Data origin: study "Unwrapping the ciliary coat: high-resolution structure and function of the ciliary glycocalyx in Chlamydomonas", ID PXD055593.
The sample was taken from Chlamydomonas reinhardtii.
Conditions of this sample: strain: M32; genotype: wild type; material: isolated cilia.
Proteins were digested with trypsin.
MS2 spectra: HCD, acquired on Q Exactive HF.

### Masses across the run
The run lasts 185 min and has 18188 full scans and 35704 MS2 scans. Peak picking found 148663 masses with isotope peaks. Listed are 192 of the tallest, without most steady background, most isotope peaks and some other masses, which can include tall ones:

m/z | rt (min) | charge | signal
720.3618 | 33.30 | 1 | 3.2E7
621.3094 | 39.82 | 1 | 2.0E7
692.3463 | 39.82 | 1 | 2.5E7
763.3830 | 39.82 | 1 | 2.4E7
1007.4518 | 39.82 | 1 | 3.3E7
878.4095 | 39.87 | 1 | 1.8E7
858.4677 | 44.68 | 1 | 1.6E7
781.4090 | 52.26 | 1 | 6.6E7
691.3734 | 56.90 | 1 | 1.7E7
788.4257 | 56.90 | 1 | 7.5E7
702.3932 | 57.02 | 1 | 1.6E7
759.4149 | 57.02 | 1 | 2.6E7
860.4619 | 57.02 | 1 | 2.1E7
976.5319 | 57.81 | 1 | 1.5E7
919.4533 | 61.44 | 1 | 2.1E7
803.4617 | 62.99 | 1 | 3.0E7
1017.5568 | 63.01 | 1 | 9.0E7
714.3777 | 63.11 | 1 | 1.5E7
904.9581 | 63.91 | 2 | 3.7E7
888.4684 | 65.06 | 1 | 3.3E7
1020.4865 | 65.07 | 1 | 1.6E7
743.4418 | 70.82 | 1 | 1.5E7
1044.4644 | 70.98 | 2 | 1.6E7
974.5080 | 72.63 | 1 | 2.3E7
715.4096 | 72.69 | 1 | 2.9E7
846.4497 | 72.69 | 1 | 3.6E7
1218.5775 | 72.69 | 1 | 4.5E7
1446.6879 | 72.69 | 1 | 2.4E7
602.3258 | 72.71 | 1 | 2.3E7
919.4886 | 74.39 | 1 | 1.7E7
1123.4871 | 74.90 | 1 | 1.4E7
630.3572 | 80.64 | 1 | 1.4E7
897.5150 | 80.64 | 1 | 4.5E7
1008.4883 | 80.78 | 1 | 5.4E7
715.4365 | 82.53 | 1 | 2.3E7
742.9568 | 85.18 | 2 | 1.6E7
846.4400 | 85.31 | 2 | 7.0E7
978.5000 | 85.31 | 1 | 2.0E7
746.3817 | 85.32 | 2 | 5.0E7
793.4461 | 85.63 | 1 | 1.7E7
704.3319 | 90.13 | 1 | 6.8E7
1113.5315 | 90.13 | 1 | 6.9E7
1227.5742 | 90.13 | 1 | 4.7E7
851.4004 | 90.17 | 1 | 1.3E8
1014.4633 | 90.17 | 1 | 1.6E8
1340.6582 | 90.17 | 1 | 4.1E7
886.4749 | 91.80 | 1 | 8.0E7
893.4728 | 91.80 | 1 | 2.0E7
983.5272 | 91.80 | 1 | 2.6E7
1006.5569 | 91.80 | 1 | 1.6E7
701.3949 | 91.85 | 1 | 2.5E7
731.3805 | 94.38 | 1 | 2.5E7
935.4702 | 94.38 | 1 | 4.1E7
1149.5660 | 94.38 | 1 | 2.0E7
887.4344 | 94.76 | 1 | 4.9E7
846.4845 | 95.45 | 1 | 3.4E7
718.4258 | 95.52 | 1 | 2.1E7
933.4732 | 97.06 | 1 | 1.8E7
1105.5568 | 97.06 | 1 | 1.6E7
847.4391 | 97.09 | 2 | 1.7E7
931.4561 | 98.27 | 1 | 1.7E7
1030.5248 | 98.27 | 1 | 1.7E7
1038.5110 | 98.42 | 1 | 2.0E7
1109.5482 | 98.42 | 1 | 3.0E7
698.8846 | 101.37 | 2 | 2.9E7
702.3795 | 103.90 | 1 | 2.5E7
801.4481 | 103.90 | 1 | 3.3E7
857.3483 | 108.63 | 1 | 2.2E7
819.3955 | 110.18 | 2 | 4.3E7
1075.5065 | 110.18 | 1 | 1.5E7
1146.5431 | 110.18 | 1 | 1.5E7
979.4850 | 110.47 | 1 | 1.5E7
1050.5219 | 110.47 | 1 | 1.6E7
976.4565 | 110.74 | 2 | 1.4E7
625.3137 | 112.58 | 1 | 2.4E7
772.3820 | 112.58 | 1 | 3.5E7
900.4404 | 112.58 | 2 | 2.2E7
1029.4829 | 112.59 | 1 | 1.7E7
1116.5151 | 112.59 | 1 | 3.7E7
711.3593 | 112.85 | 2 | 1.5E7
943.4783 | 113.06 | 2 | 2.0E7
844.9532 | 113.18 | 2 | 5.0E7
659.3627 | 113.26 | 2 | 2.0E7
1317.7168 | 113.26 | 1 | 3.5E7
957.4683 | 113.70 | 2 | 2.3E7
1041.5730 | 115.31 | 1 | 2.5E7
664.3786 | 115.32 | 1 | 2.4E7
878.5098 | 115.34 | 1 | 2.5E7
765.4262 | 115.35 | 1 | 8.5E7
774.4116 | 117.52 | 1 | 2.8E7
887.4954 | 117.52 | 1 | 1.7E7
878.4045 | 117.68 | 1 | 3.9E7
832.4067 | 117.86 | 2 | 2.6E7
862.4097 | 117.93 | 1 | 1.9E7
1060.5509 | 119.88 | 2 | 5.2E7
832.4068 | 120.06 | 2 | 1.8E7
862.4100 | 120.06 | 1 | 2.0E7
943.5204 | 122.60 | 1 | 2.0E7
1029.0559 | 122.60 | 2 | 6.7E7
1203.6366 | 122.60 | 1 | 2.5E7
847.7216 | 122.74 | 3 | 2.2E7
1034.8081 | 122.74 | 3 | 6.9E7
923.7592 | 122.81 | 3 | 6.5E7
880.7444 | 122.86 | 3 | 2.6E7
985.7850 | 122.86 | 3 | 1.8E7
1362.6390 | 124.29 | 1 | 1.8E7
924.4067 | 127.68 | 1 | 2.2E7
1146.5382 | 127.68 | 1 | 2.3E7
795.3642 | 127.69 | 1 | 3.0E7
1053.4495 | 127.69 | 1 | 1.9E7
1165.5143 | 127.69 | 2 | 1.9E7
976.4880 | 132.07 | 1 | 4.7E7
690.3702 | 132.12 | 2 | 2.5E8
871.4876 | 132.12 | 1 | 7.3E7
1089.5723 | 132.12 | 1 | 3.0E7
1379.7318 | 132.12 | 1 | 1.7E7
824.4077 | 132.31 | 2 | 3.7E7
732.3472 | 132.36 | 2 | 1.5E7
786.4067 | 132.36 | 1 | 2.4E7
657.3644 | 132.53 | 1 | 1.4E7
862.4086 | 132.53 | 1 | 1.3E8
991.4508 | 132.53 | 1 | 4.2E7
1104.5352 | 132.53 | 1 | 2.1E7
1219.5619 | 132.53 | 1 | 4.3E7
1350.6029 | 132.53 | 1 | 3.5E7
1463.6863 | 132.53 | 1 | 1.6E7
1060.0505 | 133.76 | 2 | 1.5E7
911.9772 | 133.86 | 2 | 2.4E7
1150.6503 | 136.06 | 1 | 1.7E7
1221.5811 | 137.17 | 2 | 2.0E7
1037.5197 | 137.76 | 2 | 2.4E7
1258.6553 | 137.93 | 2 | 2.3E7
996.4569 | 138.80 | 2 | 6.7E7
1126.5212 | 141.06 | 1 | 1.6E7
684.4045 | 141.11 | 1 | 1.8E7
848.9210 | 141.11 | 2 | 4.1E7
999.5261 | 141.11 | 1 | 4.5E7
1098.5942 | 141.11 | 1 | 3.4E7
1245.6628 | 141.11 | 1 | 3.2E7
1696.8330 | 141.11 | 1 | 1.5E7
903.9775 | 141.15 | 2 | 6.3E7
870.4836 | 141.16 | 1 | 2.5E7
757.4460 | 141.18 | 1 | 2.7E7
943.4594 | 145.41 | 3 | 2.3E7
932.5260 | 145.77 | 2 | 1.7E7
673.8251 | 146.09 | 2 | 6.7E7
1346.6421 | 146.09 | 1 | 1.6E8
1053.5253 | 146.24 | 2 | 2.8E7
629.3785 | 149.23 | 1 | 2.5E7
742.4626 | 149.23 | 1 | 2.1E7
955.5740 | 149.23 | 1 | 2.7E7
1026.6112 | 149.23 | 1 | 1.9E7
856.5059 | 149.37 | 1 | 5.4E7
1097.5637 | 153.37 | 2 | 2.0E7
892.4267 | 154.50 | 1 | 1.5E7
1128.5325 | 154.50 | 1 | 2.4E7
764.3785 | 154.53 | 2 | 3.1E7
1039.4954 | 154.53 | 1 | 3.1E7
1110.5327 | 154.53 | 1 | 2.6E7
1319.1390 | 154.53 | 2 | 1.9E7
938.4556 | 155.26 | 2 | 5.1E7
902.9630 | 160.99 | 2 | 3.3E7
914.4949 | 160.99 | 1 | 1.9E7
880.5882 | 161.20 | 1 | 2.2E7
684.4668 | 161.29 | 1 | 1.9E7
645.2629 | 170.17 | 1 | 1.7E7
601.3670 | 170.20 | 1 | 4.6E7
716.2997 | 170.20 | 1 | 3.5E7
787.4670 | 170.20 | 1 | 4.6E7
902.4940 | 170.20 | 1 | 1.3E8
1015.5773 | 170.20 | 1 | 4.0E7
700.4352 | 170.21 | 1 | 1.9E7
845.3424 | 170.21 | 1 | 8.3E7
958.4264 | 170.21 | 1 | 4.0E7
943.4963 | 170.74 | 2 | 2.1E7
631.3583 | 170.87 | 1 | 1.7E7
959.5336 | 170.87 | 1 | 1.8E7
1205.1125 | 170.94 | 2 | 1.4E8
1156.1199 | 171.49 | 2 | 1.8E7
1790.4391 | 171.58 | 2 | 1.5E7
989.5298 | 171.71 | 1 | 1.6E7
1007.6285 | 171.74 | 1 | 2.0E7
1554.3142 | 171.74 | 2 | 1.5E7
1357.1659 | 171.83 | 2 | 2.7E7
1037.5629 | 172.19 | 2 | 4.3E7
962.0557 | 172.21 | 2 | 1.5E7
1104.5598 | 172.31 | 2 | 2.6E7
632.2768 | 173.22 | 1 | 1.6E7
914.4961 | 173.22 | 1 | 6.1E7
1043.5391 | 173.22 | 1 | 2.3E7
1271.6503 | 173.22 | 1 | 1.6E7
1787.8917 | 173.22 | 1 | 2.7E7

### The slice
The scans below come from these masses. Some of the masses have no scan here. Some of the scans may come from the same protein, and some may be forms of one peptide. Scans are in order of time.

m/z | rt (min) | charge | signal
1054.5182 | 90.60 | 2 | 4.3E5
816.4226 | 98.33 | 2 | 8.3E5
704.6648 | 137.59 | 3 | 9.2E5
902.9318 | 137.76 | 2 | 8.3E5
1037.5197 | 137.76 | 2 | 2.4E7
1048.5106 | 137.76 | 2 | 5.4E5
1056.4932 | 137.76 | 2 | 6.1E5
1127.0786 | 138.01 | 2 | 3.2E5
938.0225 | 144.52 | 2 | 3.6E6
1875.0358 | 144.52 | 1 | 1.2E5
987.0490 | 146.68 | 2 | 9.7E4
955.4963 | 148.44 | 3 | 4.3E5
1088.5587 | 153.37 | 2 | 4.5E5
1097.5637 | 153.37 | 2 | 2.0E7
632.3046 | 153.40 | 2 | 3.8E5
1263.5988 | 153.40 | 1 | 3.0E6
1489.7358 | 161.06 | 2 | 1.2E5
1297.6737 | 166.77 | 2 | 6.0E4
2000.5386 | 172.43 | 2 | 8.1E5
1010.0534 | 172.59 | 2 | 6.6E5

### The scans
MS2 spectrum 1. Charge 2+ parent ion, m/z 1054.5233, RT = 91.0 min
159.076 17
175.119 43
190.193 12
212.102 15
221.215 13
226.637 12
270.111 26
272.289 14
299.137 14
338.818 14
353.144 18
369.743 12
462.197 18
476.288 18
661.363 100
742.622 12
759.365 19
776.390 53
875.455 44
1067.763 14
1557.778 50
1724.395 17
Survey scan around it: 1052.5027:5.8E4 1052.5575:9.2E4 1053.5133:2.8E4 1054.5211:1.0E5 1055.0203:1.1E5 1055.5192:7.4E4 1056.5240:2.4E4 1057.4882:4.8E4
Leading candidate: SAGTYAPGDTVNVVN[Deamidated]GQSTLR
ID confidence: 0.90
Assignments: 159.08 -> b_2; 175.12 -> y_1; 299.14 -> b_4-H2O; 462.20 -> b_5-H2O; 476.29 -> y_4; 661.36 -> y_6; 759.37 -> y_7-NH3; 776.39 -> y_7; 875.46 -> y_8; 1557.78 -> y_15

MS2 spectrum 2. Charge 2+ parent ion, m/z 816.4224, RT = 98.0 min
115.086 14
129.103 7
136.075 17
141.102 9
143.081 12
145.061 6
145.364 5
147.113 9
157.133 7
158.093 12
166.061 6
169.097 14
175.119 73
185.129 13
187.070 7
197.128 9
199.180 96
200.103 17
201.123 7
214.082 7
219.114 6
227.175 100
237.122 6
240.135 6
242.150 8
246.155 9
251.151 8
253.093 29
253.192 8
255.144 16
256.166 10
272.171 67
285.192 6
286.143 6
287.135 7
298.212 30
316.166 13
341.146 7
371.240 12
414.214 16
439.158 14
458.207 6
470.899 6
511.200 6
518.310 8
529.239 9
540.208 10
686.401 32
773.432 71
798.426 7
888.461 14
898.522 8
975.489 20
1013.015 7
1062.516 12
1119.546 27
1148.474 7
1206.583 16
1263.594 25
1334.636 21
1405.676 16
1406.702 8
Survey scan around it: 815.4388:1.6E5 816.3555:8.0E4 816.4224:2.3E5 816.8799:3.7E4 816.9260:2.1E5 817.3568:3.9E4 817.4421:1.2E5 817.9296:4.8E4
Leading candidate: LLAAGSGSSDSPAFVPR
ID confidence: 0.99
Assignments: 115.09 -> int AA-CO; 141.10 -> int PA-CO; 143.08 -> int AA; 145.06 -> int GS; 157.13 -> int LA-CO; 158.09 -> y_1-NH3; 169.10 -> int PA; 175.12 -> y_1; 185.13 -> int LA; 197.13 -> int VP; 199.18 -> a_2; 200.10 -> int AAG; 219.11 -> int AF; 227.18 -> b_2; 255.14 -> y_2-NH3; 256.17 -> int LAA; 272.17 -> y_2; 287.14 -> int AAGS; 298.21 -> b_3; 316.17 -> int PAF; 371.24 -> y_3; 518.31 -> y_4; 686.40 -> y_6; 773.43 -> y_7; 888.46 -> y_8; 975.49 -> y_9; 1062.52 -> y_10; 1119.55 -> y_11; 1206.58 -> y_12; 1263.59 -> y_13; 1334.64 -> y_14; 1405.68 -> y_15

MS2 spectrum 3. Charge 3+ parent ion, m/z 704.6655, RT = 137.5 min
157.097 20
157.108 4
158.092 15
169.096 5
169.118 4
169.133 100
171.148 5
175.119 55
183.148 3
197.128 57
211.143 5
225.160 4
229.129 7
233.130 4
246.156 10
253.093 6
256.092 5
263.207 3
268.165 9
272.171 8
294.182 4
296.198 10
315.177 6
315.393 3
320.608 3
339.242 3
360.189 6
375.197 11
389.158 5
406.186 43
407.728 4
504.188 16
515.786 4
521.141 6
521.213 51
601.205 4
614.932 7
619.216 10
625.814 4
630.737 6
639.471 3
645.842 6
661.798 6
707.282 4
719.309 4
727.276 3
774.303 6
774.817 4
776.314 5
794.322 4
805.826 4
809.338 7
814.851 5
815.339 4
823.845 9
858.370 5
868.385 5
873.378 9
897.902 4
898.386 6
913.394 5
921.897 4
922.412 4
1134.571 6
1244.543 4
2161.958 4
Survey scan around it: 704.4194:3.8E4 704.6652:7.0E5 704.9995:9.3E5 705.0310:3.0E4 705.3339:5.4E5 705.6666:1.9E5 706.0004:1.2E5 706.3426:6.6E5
Leading candidate: unassigned

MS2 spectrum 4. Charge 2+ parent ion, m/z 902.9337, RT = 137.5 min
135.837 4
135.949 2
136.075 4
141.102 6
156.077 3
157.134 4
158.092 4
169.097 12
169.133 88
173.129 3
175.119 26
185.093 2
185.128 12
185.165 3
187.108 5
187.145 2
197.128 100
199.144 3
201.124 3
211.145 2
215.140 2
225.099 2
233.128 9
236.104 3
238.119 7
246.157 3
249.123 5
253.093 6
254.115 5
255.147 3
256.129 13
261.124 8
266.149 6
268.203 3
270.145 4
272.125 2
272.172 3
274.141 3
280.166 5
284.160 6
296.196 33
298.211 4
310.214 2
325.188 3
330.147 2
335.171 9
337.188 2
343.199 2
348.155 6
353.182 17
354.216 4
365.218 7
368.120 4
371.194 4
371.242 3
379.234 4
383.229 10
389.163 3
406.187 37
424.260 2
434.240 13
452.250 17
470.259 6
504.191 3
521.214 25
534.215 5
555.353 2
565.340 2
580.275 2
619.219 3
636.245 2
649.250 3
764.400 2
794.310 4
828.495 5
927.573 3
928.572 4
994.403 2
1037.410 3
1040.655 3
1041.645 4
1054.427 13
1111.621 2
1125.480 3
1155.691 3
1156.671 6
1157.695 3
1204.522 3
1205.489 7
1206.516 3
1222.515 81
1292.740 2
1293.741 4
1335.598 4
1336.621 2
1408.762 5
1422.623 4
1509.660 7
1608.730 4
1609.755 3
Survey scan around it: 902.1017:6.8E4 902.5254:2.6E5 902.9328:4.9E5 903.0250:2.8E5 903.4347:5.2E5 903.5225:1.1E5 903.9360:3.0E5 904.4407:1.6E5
Leading candidate: PVVSSIPAPYSADDC[Carbamidomethyl]AR
ID confidence: 0.99
Assignments: 136.08 -> immonium Y; 141.10 -> int PA-CO; 158.09 -> y_1-NH3; 169.10 -> int PA; 169.13 -> a_2; 173.13 -> int SI-CO; 175.12 -> y_1; 187.11 -> int VS; 197.13 -> b_2; 199.14 -> int VV; 201.12 -> int SI; 211.15 -> int IP; 233.13 -> int PY-CO; 246.16 -> y_2; 256.13 -> int VSS-H2O; 261.12 -> int PY; 266.15 -> int PAP; 268.20 -> a_3; 274.14 -> int VSS; 296.20 -> b_3; 330.15 -> int PYS-H2O; 348.16 -> int PYS; 365.22 -> b_4-H2O; 379.23 -> int IPAP; 383.23 -> b_4; 389.16 -> y_3-NH3; 406.19 -> y_3; 452.25 -> b_5-H2O; 470.26 -> b_5; 504.19 -> y_4-NH3; 521.21 -> y_4; 565.34 -> b_6-H2O; 619.22 -> y_5-NH3; 636.25 -> y_5; 649.25 -> int PYSADD; 794.31 -> y_7; 1054.43 -> y_9; 1205.49 -> y_11-NH3; 1222.52 -> y_11; 1335.60 -> y_12; 1422.62 -> y_13; 1509.66 -> y_14; 1608.73 -> y_15

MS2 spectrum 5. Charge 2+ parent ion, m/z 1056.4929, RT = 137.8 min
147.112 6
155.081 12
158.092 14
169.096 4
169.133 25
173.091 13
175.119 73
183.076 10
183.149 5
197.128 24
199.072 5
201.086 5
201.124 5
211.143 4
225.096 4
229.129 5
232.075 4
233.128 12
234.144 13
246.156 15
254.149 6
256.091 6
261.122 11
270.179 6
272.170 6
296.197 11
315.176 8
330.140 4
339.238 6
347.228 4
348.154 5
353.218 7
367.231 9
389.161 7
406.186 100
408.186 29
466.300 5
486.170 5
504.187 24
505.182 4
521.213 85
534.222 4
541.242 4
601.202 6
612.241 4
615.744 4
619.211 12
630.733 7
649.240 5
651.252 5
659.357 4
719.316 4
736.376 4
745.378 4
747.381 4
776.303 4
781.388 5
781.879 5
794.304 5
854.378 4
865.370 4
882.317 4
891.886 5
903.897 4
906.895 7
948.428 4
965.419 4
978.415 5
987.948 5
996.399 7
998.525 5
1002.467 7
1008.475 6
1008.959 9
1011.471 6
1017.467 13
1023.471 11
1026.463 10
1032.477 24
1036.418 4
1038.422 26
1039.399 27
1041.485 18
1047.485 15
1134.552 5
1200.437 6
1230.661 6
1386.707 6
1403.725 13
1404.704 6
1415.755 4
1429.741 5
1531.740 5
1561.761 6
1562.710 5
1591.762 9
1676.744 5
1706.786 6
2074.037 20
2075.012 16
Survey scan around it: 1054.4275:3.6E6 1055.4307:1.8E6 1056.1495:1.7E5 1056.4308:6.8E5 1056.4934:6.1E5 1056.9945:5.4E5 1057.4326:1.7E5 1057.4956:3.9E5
Leading candidate: VGLPVVSSIPAPYSADDC[Carbamidomethyl]AR with a calcium ion in place of two protons (+37.947 Da) (unlocalised)
ID confidence: 0.40
Not ruled out: another sequence or form (confidence 0.60)
Assignments: 158.09 -> y_1-NH3; 175.12 -> y_1; 229.13 -> y_2-NH3; 246.16 -> y_2; 270.18 -> b_3; 296.20 -> int PVV; 339.24 -> a_4; 348.15 -> int PYS; 367.23 -> b_4; 389.16 -> y_3-NH3; 406.19 -> y_3; 466.30 -> b_5; 504.19 -> y_4-NH3; 521.21 -> y_4; 630.73 -> y_11 2+; 1047.49 -> prec-H2O 2+; 1591.76 -> b_16; 1706.79 -> b_17

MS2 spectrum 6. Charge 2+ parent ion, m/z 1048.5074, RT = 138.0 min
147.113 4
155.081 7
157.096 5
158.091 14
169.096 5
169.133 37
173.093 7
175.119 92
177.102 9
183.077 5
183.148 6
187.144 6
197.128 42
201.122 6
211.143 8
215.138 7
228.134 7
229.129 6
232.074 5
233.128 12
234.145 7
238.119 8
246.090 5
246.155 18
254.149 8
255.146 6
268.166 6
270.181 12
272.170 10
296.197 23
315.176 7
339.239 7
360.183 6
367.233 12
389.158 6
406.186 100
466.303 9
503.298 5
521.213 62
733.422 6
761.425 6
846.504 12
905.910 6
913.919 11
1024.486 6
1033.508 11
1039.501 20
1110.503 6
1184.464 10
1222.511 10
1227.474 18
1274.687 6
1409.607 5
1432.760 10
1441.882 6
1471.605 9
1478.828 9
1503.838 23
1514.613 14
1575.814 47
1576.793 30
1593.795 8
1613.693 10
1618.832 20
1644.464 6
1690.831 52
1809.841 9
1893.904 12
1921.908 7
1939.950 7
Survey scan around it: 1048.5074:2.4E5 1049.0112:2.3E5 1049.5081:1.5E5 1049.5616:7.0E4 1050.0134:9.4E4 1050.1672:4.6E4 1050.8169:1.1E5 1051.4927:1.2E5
Leading candidate: no peptide assigned

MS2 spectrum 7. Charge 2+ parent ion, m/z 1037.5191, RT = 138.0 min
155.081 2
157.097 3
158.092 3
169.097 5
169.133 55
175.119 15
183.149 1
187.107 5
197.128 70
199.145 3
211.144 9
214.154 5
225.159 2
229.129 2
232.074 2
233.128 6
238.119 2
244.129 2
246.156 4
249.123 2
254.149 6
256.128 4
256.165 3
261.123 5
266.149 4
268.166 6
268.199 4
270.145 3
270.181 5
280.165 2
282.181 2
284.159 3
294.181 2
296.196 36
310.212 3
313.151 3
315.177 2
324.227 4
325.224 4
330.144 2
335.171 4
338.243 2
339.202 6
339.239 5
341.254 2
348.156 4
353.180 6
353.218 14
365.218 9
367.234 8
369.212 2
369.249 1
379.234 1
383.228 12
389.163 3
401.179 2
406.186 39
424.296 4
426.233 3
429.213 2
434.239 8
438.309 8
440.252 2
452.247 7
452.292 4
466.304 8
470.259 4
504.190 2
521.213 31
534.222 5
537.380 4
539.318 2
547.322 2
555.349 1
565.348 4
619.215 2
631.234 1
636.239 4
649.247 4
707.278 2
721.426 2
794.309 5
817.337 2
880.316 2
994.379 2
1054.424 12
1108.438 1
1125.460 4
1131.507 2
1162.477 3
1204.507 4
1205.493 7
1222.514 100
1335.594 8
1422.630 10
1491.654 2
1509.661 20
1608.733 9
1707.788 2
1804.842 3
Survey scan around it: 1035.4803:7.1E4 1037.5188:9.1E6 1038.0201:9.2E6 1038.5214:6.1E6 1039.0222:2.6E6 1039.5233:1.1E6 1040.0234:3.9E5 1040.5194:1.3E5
Against scan 4, the neutral mass is about 269.17 Da heavier. The two peak together, so the shorter may have broken off the longer in the ion source. Recurring here: scan 4's y_5, y_7, y_9, y_11, y_12, y_13, y_14 and y_15. Moved by the same mass: scan 4's b_2 to 466.30 (b_5 here).
Leading candidate: VGLPVVSSIPAPYSADDC[Carbamidomethyl]AR
ID confidence: 0.99
Assignments: 157.10 -> b_2; 158.09 -> y_1-NH3; 169.10 -> int PA; 169.13 -> int PV-CO; 175.12 -> y_1; 183.15 -> int LP-CO; 187.11 -> int VS; 197.13 -> int PV; 199.15 -> int VV; 211.14 -> int LP; 229.13 -> y_2-NH3; 232.07 -> int C[Carbamidomethyl]A; 233.13 -> int PY-CO; 246.16 -> y_2; 261.12 -> int PY; 266.15 -> int PAP; 268.17 -> int GLP; 270.18 -> b_3; 282.18 -> int IPA; 296.20 -> int PVV; 310.21 -> int LPV; 330.14 -> int PYS-H2O; 339.24 -> a_4; 348.16 -> int PYS; 367.23 -> b_4; 369.21 -> int SIPA; 379.23 -> int IPAP; 383.23 -> int PVVS; 389.16 -> y_3-NH3; 406.19 -> y_3; 429.21 -> int PAPY; 438.31 -> a_5; 466.30 -> b_5; 470.26 -> int PVVSS; 504.19 -> y_4-NH3; 521.21 -> y_4; 534.22 -> int PYSAD; 619.22 -> y_5-NH3; 636.24 -> y_5; 649.25 -> int PYSADD; 707.28 -> y_6; 721.43 -> b_8-H2O; 794.31 -> y_7; 1054.42 -> y_9; 1108.44 -> y_10-NH3; 1125.46 -> y_10; 1204.51 -> y_11-H2O; 1205.49 -> y_11-NH3; 1222.51 -> y_11; 1335.59 -> y_12; 1422.63 -> y_13; 1491.65 -> y_14-H2O; 1509.66 -> y_14; 1608.73 -> y_15; 1707.79 -> y_16; 1804.84 -> y_17

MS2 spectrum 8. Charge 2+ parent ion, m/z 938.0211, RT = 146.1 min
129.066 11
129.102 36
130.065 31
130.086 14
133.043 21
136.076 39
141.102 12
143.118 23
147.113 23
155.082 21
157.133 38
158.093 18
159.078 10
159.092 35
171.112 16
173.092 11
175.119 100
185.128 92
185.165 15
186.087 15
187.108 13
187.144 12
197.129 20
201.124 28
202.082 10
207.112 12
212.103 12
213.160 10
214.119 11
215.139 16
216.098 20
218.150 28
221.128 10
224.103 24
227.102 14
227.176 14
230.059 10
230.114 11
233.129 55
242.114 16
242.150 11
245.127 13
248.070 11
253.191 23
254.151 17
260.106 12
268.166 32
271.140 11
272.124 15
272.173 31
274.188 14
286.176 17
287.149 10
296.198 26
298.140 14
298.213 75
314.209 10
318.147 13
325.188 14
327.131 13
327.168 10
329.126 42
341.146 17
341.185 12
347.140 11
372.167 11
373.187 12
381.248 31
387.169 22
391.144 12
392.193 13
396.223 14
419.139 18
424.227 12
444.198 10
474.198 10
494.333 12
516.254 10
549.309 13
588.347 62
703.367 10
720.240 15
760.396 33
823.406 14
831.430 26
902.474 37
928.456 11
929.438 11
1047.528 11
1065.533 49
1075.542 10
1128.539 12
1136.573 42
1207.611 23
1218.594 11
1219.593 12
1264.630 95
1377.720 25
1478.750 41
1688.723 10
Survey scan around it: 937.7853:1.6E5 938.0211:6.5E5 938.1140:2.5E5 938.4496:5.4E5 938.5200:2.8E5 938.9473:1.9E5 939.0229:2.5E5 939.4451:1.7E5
Leading candidate: ALLVTLGAAYAAGDTVNVR
ID confidence: 0.99
Assignments: 136.08 -> immonium Y; 157.13 -> a_2; 158.09 -> y_1-NH3; 175.12 -> y_1; 185.13 -> b_2; 242.15 -> int LGA; 274.19 -> y_2; 296.20 -> int LVT-H2O; 298.21 -> b_3; 314.21 -> int LVT; 588.35 -> y_5; 703.37 -> y_6; 760.40 -> y_7; 831.43 -> y_8; 902.47 -> y_9; 1047.53 -> y_10-H2O; 1065.53 -> y_10; 1136.57 -> y_11; 1207.61 -> y_12; 1264.63 -> y_13; 1377.72 -> y_14; 1478.75 -> y_15

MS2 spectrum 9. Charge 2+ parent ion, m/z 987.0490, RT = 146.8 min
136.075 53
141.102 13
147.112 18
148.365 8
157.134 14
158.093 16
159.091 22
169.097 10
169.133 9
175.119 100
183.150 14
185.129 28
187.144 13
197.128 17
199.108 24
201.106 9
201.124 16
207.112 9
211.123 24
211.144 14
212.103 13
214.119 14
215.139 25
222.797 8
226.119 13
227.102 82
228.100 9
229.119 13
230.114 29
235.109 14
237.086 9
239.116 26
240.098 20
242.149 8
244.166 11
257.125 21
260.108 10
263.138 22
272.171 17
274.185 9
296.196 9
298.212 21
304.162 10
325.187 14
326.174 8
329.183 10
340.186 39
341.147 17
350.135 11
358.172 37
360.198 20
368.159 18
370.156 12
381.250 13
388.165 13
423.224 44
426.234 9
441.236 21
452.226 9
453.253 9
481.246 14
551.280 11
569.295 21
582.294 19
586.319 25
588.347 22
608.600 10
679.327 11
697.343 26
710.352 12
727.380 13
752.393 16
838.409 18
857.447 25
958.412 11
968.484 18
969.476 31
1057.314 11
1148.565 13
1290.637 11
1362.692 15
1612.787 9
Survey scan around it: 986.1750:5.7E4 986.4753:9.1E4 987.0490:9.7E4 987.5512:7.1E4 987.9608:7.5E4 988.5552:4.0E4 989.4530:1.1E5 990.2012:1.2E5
Leading candidate: ALLVTLAAAYQPGDTVNVR isolated at M+1
ID confidence: 0.80
Not ruled out: another sequence or form (confidence 0.20)
Assignments: 136.08 -> immonium Y; 157.13 -> a_2; 158.09 -> y_1-NH3; 175.12 -> y_1; 185.13 -> b_2; 214.12 -> int AAA; 274.19 -> y_2; 298.21 -> b_3; 588.35 -> y_5; 857.45 -> y_8; 968.48 -> y_9-NH3; 1148.57 -> y_10; 1290.64 -> y_12

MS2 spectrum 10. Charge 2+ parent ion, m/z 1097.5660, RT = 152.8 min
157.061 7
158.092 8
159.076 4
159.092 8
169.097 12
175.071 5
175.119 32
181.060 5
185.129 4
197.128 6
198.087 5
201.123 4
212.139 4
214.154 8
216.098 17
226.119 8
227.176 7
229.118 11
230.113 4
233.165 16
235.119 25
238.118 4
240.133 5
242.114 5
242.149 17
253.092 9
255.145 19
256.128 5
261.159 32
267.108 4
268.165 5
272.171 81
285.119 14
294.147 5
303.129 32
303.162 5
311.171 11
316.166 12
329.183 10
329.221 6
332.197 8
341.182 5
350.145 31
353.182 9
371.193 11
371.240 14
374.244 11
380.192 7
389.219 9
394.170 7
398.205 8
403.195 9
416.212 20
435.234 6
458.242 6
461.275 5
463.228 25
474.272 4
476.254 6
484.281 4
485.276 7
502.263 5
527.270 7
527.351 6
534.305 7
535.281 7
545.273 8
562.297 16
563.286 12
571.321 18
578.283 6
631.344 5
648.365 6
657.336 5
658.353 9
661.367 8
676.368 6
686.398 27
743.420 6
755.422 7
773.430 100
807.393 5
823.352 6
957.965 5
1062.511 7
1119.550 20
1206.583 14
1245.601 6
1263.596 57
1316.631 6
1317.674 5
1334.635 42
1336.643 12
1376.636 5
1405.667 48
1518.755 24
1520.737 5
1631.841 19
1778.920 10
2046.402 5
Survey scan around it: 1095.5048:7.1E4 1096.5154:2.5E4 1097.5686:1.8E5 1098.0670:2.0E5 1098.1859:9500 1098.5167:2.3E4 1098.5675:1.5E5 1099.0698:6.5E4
Against scan 2, this peptide measures about 562.29 Da heavier. Recurring here: that scan's y_3, y_6, y_7, y_11, y_12, y_13, y_14 and y_15.
Leading candidate: SSQLFLLAAGSGSSDSPAFVPR
ID confidence: 0.99
Assignments: 157.06 -> b_2-H2O; 158.09 -> y_1-NH3; 169.10 -> int PA; 175.07 -> b_2; 175.12 -> y_1; 185.13 -> int LA; 197.13 -> int VP; 198.09 -> int SQ-H2O; 214.15 -> int QL-CO; 216.10 -> int SQ; 227.18 -> int LL; 233.17 -> int LF-CO; 238.12 -> int SPA-H2O; 242.15 -> int QL; 255.15 -> y_2-NH3; 256.13 -> int SPA; 261.16 -> int LF; 272.17 -> y_2; 285.12 -> b_3-H2O; 303.13 -> b_3; 311.17 -> int SQL-H2O; 316.17 -> int PAF; 329.18 -> int SQL; 371.24 -> y_3; 374.24 -> int LFL; 389.22 -> int QLF; 398.21 -> b_4-H2O; 403.20 -> int SPAF; 416.21 -> b_4; 476.25 -> int SQLF; 545.27 -> b_5-H2O; 563.29 -> b_5; 658.35 -> b_6-H2O; 676.37 -> b_6; 686.40 -> y_6; 755.42 -> y_7-H2O; 773.43 -> y_7; 1119.55 -> y_11; 1206.58 -> y_12; 1263.60 -> y_13; 1316.63 -> y_14-H2O; 1334.64 -> y_14; 1405.67 -> y_15; 1518.76 -> y_16; 1631.84 -> y_17; 1778.92 -> y_18

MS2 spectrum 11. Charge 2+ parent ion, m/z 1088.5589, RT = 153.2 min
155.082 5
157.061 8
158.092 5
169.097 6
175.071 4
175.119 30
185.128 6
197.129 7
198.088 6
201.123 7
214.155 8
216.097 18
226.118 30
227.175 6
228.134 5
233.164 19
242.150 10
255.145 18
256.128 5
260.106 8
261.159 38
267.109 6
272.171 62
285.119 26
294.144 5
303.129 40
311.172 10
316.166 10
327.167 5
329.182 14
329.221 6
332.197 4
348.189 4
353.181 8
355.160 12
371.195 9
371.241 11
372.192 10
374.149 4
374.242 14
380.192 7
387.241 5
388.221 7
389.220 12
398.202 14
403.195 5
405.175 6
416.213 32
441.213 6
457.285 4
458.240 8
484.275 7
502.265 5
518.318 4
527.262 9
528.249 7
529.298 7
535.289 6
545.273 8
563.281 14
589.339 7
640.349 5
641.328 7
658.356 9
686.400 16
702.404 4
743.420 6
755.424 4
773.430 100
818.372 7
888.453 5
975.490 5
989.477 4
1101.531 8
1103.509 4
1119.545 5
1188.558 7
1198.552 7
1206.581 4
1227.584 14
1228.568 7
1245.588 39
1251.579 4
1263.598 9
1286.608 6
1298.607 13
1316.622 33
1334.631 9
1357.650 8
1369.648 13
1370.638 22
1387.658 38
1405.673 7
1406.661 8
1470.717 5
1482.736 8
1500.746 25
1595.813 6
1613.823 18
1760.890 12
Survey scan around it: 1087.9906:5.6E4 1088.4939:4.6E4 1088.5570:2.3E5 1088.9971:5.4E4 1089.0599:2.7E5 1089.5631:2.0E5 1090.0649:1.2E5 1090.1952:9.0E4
Leading candidate: no peptide assigned

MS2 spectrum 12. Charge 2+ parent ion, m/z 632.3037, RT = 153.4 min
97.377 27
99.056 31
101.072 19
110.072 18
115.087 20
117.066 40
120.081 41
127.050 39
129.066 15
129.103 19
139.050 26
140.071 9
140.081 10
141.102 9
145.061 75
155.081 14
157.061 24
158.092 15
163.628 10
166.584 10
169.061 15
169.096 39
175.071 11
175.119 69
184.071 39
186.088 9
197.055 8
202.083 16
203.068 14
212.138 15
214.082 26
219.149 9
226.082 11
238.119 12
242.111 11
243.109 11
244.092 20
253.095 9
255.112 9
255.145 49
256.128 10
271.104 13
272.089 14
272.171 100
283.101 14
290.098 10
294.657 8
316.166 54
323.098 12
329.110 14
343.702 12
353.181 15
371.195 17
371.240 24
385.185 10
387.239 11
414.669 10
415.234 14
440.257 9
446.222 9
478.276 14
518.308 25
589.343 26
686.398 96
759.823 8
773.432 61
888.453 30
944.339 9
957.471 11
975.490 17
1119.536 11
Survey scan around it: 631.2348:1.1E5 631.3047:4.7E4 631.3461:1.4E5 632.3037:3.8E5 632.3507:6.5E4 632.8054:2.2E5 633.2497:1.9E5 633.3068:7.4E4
Compared with scan 2, this peptide measures about 368.24 Da lighter. Recurring here: scan 2's y_2, y_3, y_4, y_6, y_7, y_8, y_9 and y_11.
Leading candidate: GSGSSDSPAFVPR
ID confidence: 0.99
Assignments: 117.07 -> a_2; 120.08 -> immonium F; 127.05 -> b_2-H2O; 141.10 -> int PA-CO; 145.06 -> b_2; 157.06 -> int SS-H2O; 158.09 -> y_1-NH3; 169.10 -> int PA; 175.07 -> int SS; 175.12 -> y_1; 184.07 -> b_3-H2O; 202.08 -> b_3; 203.07 -> int SD; 238.12 -> int SPA-H2O; 255.15 -> y_2-NH3; 256.13 -> int SPA; 271.10 -> b_4-H2O; 272.09 -> int SSD-H2O; 272.17 -> y_2; 290.10 -> int SSD; 316.17 -> int PAF; 343.70 -> y_6 2+; 371.24 -> y_3; 415.23 -> int PAFV; 518.31 -> y_4; 589.34 -> y_5; 686.40 -> y_6; 773.43 -> y_7; 888.45 -> y_8; 957.47 -> y_9-H2O; 975.49 -> y_9; 1119.54 -> y_11

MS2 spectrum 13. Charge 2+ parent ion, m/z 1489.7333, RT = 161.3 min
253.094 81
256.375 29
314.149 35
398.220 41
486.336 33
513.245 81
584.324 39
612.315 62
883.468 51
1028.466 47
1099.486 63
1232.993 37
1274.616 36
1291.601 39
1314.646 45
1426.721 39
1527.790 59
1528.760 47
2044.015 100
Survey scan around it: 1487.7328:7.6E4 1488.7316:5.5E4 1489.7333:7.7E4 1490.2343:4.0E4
Leading candidate: TAPFSAC[Carbamidomethyl]SISGGTTLTLTIASTASYTAGDR
ID confidence: 0.60
Not ruled out: another sequence or form (confidence 0.40)
Assignments: 1028.47 -> y_10; 1099.49 -> y_11; 1426.72 -> y_14; 1527.79 -> y_15; 2044.02 -> y_21

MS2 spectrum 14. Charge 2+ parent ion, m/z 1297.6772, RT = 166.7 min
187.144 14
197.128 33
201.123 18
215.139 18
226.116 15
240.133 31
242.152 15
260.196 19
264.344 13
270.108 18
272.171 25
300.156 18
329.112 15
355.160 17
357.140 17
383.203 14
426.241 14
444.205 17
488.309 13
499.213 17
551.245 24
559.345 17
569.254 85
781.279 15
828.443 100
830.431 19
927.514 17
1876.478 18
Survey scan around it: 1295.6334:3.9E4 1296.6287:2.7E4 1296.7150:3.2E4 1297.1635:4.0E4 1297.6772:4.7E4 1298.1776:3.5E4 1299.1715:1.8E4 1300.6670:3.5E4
Leading candidate: ASDGLSVTITLTSADAYVPGDALDIK isolated at M+1
ID confidence: 0.60
Not ruled out: another sequence or form (confidence 0.40)
Assignments: 260.20 -> y_2; 270.11 -> int PGD; 300.16 -> int DAL; 444.21 -> b_5; 488.31 -> y_4; 559.35 -> y_5; 569.25 -> int PGDALD; 828.44 -> y_8; 927.51 -> y_9

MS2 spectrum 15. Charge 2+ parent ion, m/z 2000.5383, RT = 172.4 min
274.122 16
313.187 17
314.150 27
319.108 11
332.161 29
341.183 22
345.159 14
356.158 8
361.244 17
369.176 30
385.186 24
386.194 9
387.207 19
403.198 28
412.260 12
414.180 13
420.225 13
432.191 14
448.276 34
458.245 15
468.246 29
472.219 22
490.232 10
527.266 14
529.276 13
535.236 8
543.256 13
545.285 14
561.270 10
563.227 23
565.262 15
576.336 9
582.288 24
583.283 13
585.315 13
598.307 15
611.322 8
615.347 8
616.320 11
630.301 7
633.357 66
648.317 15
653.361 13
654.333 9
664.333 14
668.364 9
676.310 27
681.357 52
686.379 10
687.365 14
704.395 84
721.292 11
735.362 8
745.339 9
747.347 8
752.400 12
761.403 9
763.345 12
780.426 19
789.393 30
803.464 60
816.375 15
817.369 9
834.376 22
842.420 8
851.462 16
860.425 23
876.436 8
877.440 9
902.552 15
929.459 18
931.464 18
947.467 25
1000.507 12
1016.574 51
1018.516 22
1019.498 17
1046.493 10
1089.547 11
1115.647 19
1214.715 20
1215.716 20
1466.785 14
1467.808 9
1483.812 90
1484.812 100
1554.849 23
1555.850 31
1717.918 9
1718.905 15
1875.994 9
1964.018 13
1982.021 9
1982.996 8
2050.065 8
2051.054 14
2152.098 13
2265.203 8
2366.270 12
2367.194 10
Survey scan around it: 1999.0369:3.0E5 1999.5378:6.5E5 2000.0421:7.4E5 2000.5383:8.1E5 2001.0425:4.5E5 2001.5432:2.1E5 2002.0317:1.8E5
Leading candidate: ASPFSAC[Carbamidomethyl]LLAADTLTLTLTSSGTYAPGDVVNVVAGQSTLK isolated at M+3
ID confidence: 0.99
Assignments: 274.12 -> int C[Carbamidomethyl]L; 313.19 -> int VVN; 314.15 -> int SPF-H2O; 319.11 -> int SAC[Carbamidomethyl]; 332.16 -> int SPF; 345.16 -> int AC[Carbamidomethyl]L; 361.24 -> y_3; 369.18 -> int PGDV; 385.19 -> b_4-H2O; 387.21 -> int C[Carbamidomethyl]LL; 403.20 -> b_4; 432.19 -> int SAC[Carbamidomethyl]L; 448.28 -> y_4; 458.25 -> int AC[Carbamidomethyl]LL; 468.25 -> int PGDVV; 472.22 -> b_5-H2O; 490.23 -> b_5; 543.26 -> b_6-H2O; 561.27 -> b_6; 563.23 -> int PFSAC[Carbamidomethyl]; 576.34 -> y_5; 582.29 -> int PGDVVN; 615.35 -> y_6-H2O; 633.36 -> y_6; 676.31 -> int PFSAC[Carbamidomethyl]L; 686.38 -> y_7-H2O; 687.37 -> y_7-NH3; 704.40 -> y_7; 721.29 -> b_7; 803.46 -> y_8; 816.38 -> b_8-H2O; 834.38 -> b_8; 929.46 -> b_9-H2O; 947.47 -> b_9; 1000.51 -> b_10-H2O; 1016.57 -> y_10; 1018.52 -> b_10; 1089.55 -> b_11; 1115.65 -> y_11; 1214.72 -> y_12; 1215.72 -> y_12 iso1; 1466.79 -> y_15-NH3; 1483.81 -> y_15; 1484.81 -> y_15 iso1; 1554.85 -> y_16; 1555.85 -> y_16 iso1; 1717.92 -> y_17; 1718.91 -> y_34 2+; 1875.99 -> y_19; 2050.07 -> y_21; 2051.05 -> y_21 iso1

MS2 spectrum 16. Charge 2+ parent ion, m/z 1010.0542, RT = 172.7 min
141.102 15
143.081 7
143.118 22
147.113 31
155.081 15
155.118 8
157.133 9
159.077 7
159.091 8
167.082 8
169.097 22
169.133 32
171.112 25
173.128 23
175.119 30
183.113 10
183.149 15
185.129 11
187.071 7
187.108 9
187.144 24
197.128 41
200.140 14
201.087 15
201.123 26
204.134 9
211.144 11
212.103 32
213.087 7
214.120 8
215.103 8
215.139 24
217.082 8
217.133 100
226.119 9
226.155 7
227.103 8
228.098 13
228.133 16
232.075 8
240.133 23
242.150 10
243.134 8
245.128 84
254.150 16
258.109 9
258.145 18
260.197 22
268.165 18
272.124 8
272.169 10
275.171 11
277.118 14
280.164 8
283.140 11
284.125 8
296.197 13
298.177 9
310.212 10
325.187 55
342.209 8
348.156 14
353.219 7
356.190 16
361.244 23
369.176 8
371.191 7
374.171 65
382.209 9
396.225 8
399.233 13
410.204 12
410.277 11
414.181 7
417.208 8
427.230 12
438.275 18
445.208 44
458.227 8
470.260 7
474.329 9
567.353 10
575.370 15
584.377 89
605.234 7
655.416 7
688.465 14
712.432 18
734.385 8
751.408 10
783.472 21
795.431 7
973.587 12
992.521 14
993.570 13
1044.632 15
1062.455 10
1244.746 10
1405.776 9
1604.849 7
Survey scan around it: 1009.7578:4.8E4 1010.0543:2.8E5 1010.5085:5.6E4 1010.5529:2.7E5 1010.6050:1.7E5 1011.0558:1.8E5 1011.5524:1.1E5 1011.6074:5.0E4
Leading candidate: VAPFEAC[Carbamidomethyl]SLAADVLTLTLK
ID confidence: 0.90
Assignments: 143.12 -> a_2; 147.11 -> y_1; 171.11 -> b_2; 260.20 -> y_2; 268.17 -> b_3; 361.24 -> y_3; 474.33 -> y_4; 575.37 -> y_5; 688.47 -> y_6; 973.59 -> y_9; 1044.63 -> y_10; 1244.75 -> y_12; 1604.85 -> y_15

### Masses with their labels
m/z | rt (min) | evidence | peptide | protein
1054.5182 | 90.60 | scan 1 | SAGTYAPGDTVNVVN[Deamidated]GQSTLR | a variant or close relative of Uncharacterized protein (A0A2K3DCH9)
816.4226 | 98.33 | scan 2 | LLAAGSGSSDSPAFVPR | Uncharacterized protein (A0A2K3DCH9)
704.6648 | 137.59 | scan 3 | unassigned | -
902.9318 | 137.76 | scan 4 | PVVSSIPAPYSADDC[Carbamidomethyl]AR | Uncharacterized protein (A0A2K3DCH9)
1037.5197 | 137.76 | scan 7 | VGLPVVSSIPAPYSADDC[Carbamidomethyl]AR | Uncharacterized protein (A0A2K3DCH9)
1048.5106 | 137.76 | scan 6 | unassigned | -
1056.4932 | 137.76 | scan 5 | VGLPVVSSIPAPYSADDC[Carbamidomethyl]AR + a calcium ion in place of two protons (+37.947 Da) (site open) (only a guess) | Uncharacterized protein (A0A2K3DCH9), if the peptide is right
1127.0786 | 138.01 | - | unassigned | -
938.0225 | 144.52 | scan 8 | ALLVTLGAAYAAGDTVNVR | Uncharacterized protein (A0A2K3DCH9)
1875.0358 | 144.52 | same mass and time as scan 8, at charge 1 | ALLVTLGAAYAAGDTVNVR | Uncharacterized protein (A0A2K3DCH9)
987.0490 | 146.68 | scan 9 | ALLVTLAAAYQPGDTVNVR isolated at M+1 (uncertain) | a variant or close relative of Uncharacterized protein (A0A2K3DCH9), if the peptide is right
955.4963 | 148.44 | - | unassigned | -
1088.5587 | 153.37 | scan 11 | unassigned | -
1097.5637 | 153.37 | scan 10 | SSQLFLLAAGSGSSDSPAFVPR | Uncharacterized protein (A0A2K3DCH9)
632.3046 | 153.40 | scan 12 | GSGSSDSPAFVPR | Uncharacterized protein (A0A2K3DCH9)
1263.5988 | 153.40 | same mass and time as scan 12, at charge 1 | GSGSSDSPAFVPR | Uncharacterized protein (A0A2K3DCH9)
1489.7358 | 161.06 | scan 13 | TAPFSAC[Carbamidomethyl]SISGGTTLTLTIASTASYTAGDR (uncertain) | Uncharacterized protein (A0A2K3DCH9), if the peptide is right
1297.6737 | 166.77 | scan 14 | ASDGLSVTITLTSADAYVPGDALDIK isolated at M+1 (uncertain) | a variant or close relative of Uncharacterized protein (A0A2K3DCH9), if the peptide is right
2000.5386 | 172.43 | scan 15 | ASPFSAC[Carbamidomethyl]LLAADTLTLTLTSSGTYAPGDVVNVVAGQSTLK isolated at M+3 | Uncharacterized protein (A0A2K3DCH9)
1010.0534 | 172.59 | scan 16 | VAPFEAC[Carbamidomethyl]SLAADVLTLTLK | a variant or close relative of Uncharacterized protein (A0A2K3DCH9)

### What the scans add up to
- Scans 1, 2, 4, 7, 8, 10, 12, 15 and 16: 9 peptides of Uncharacterized protein (CHLRE_09g392867v5, A0A2K3DCH9) or of its close relatives. Scans 5, 9, 13 and 14 may belong here too.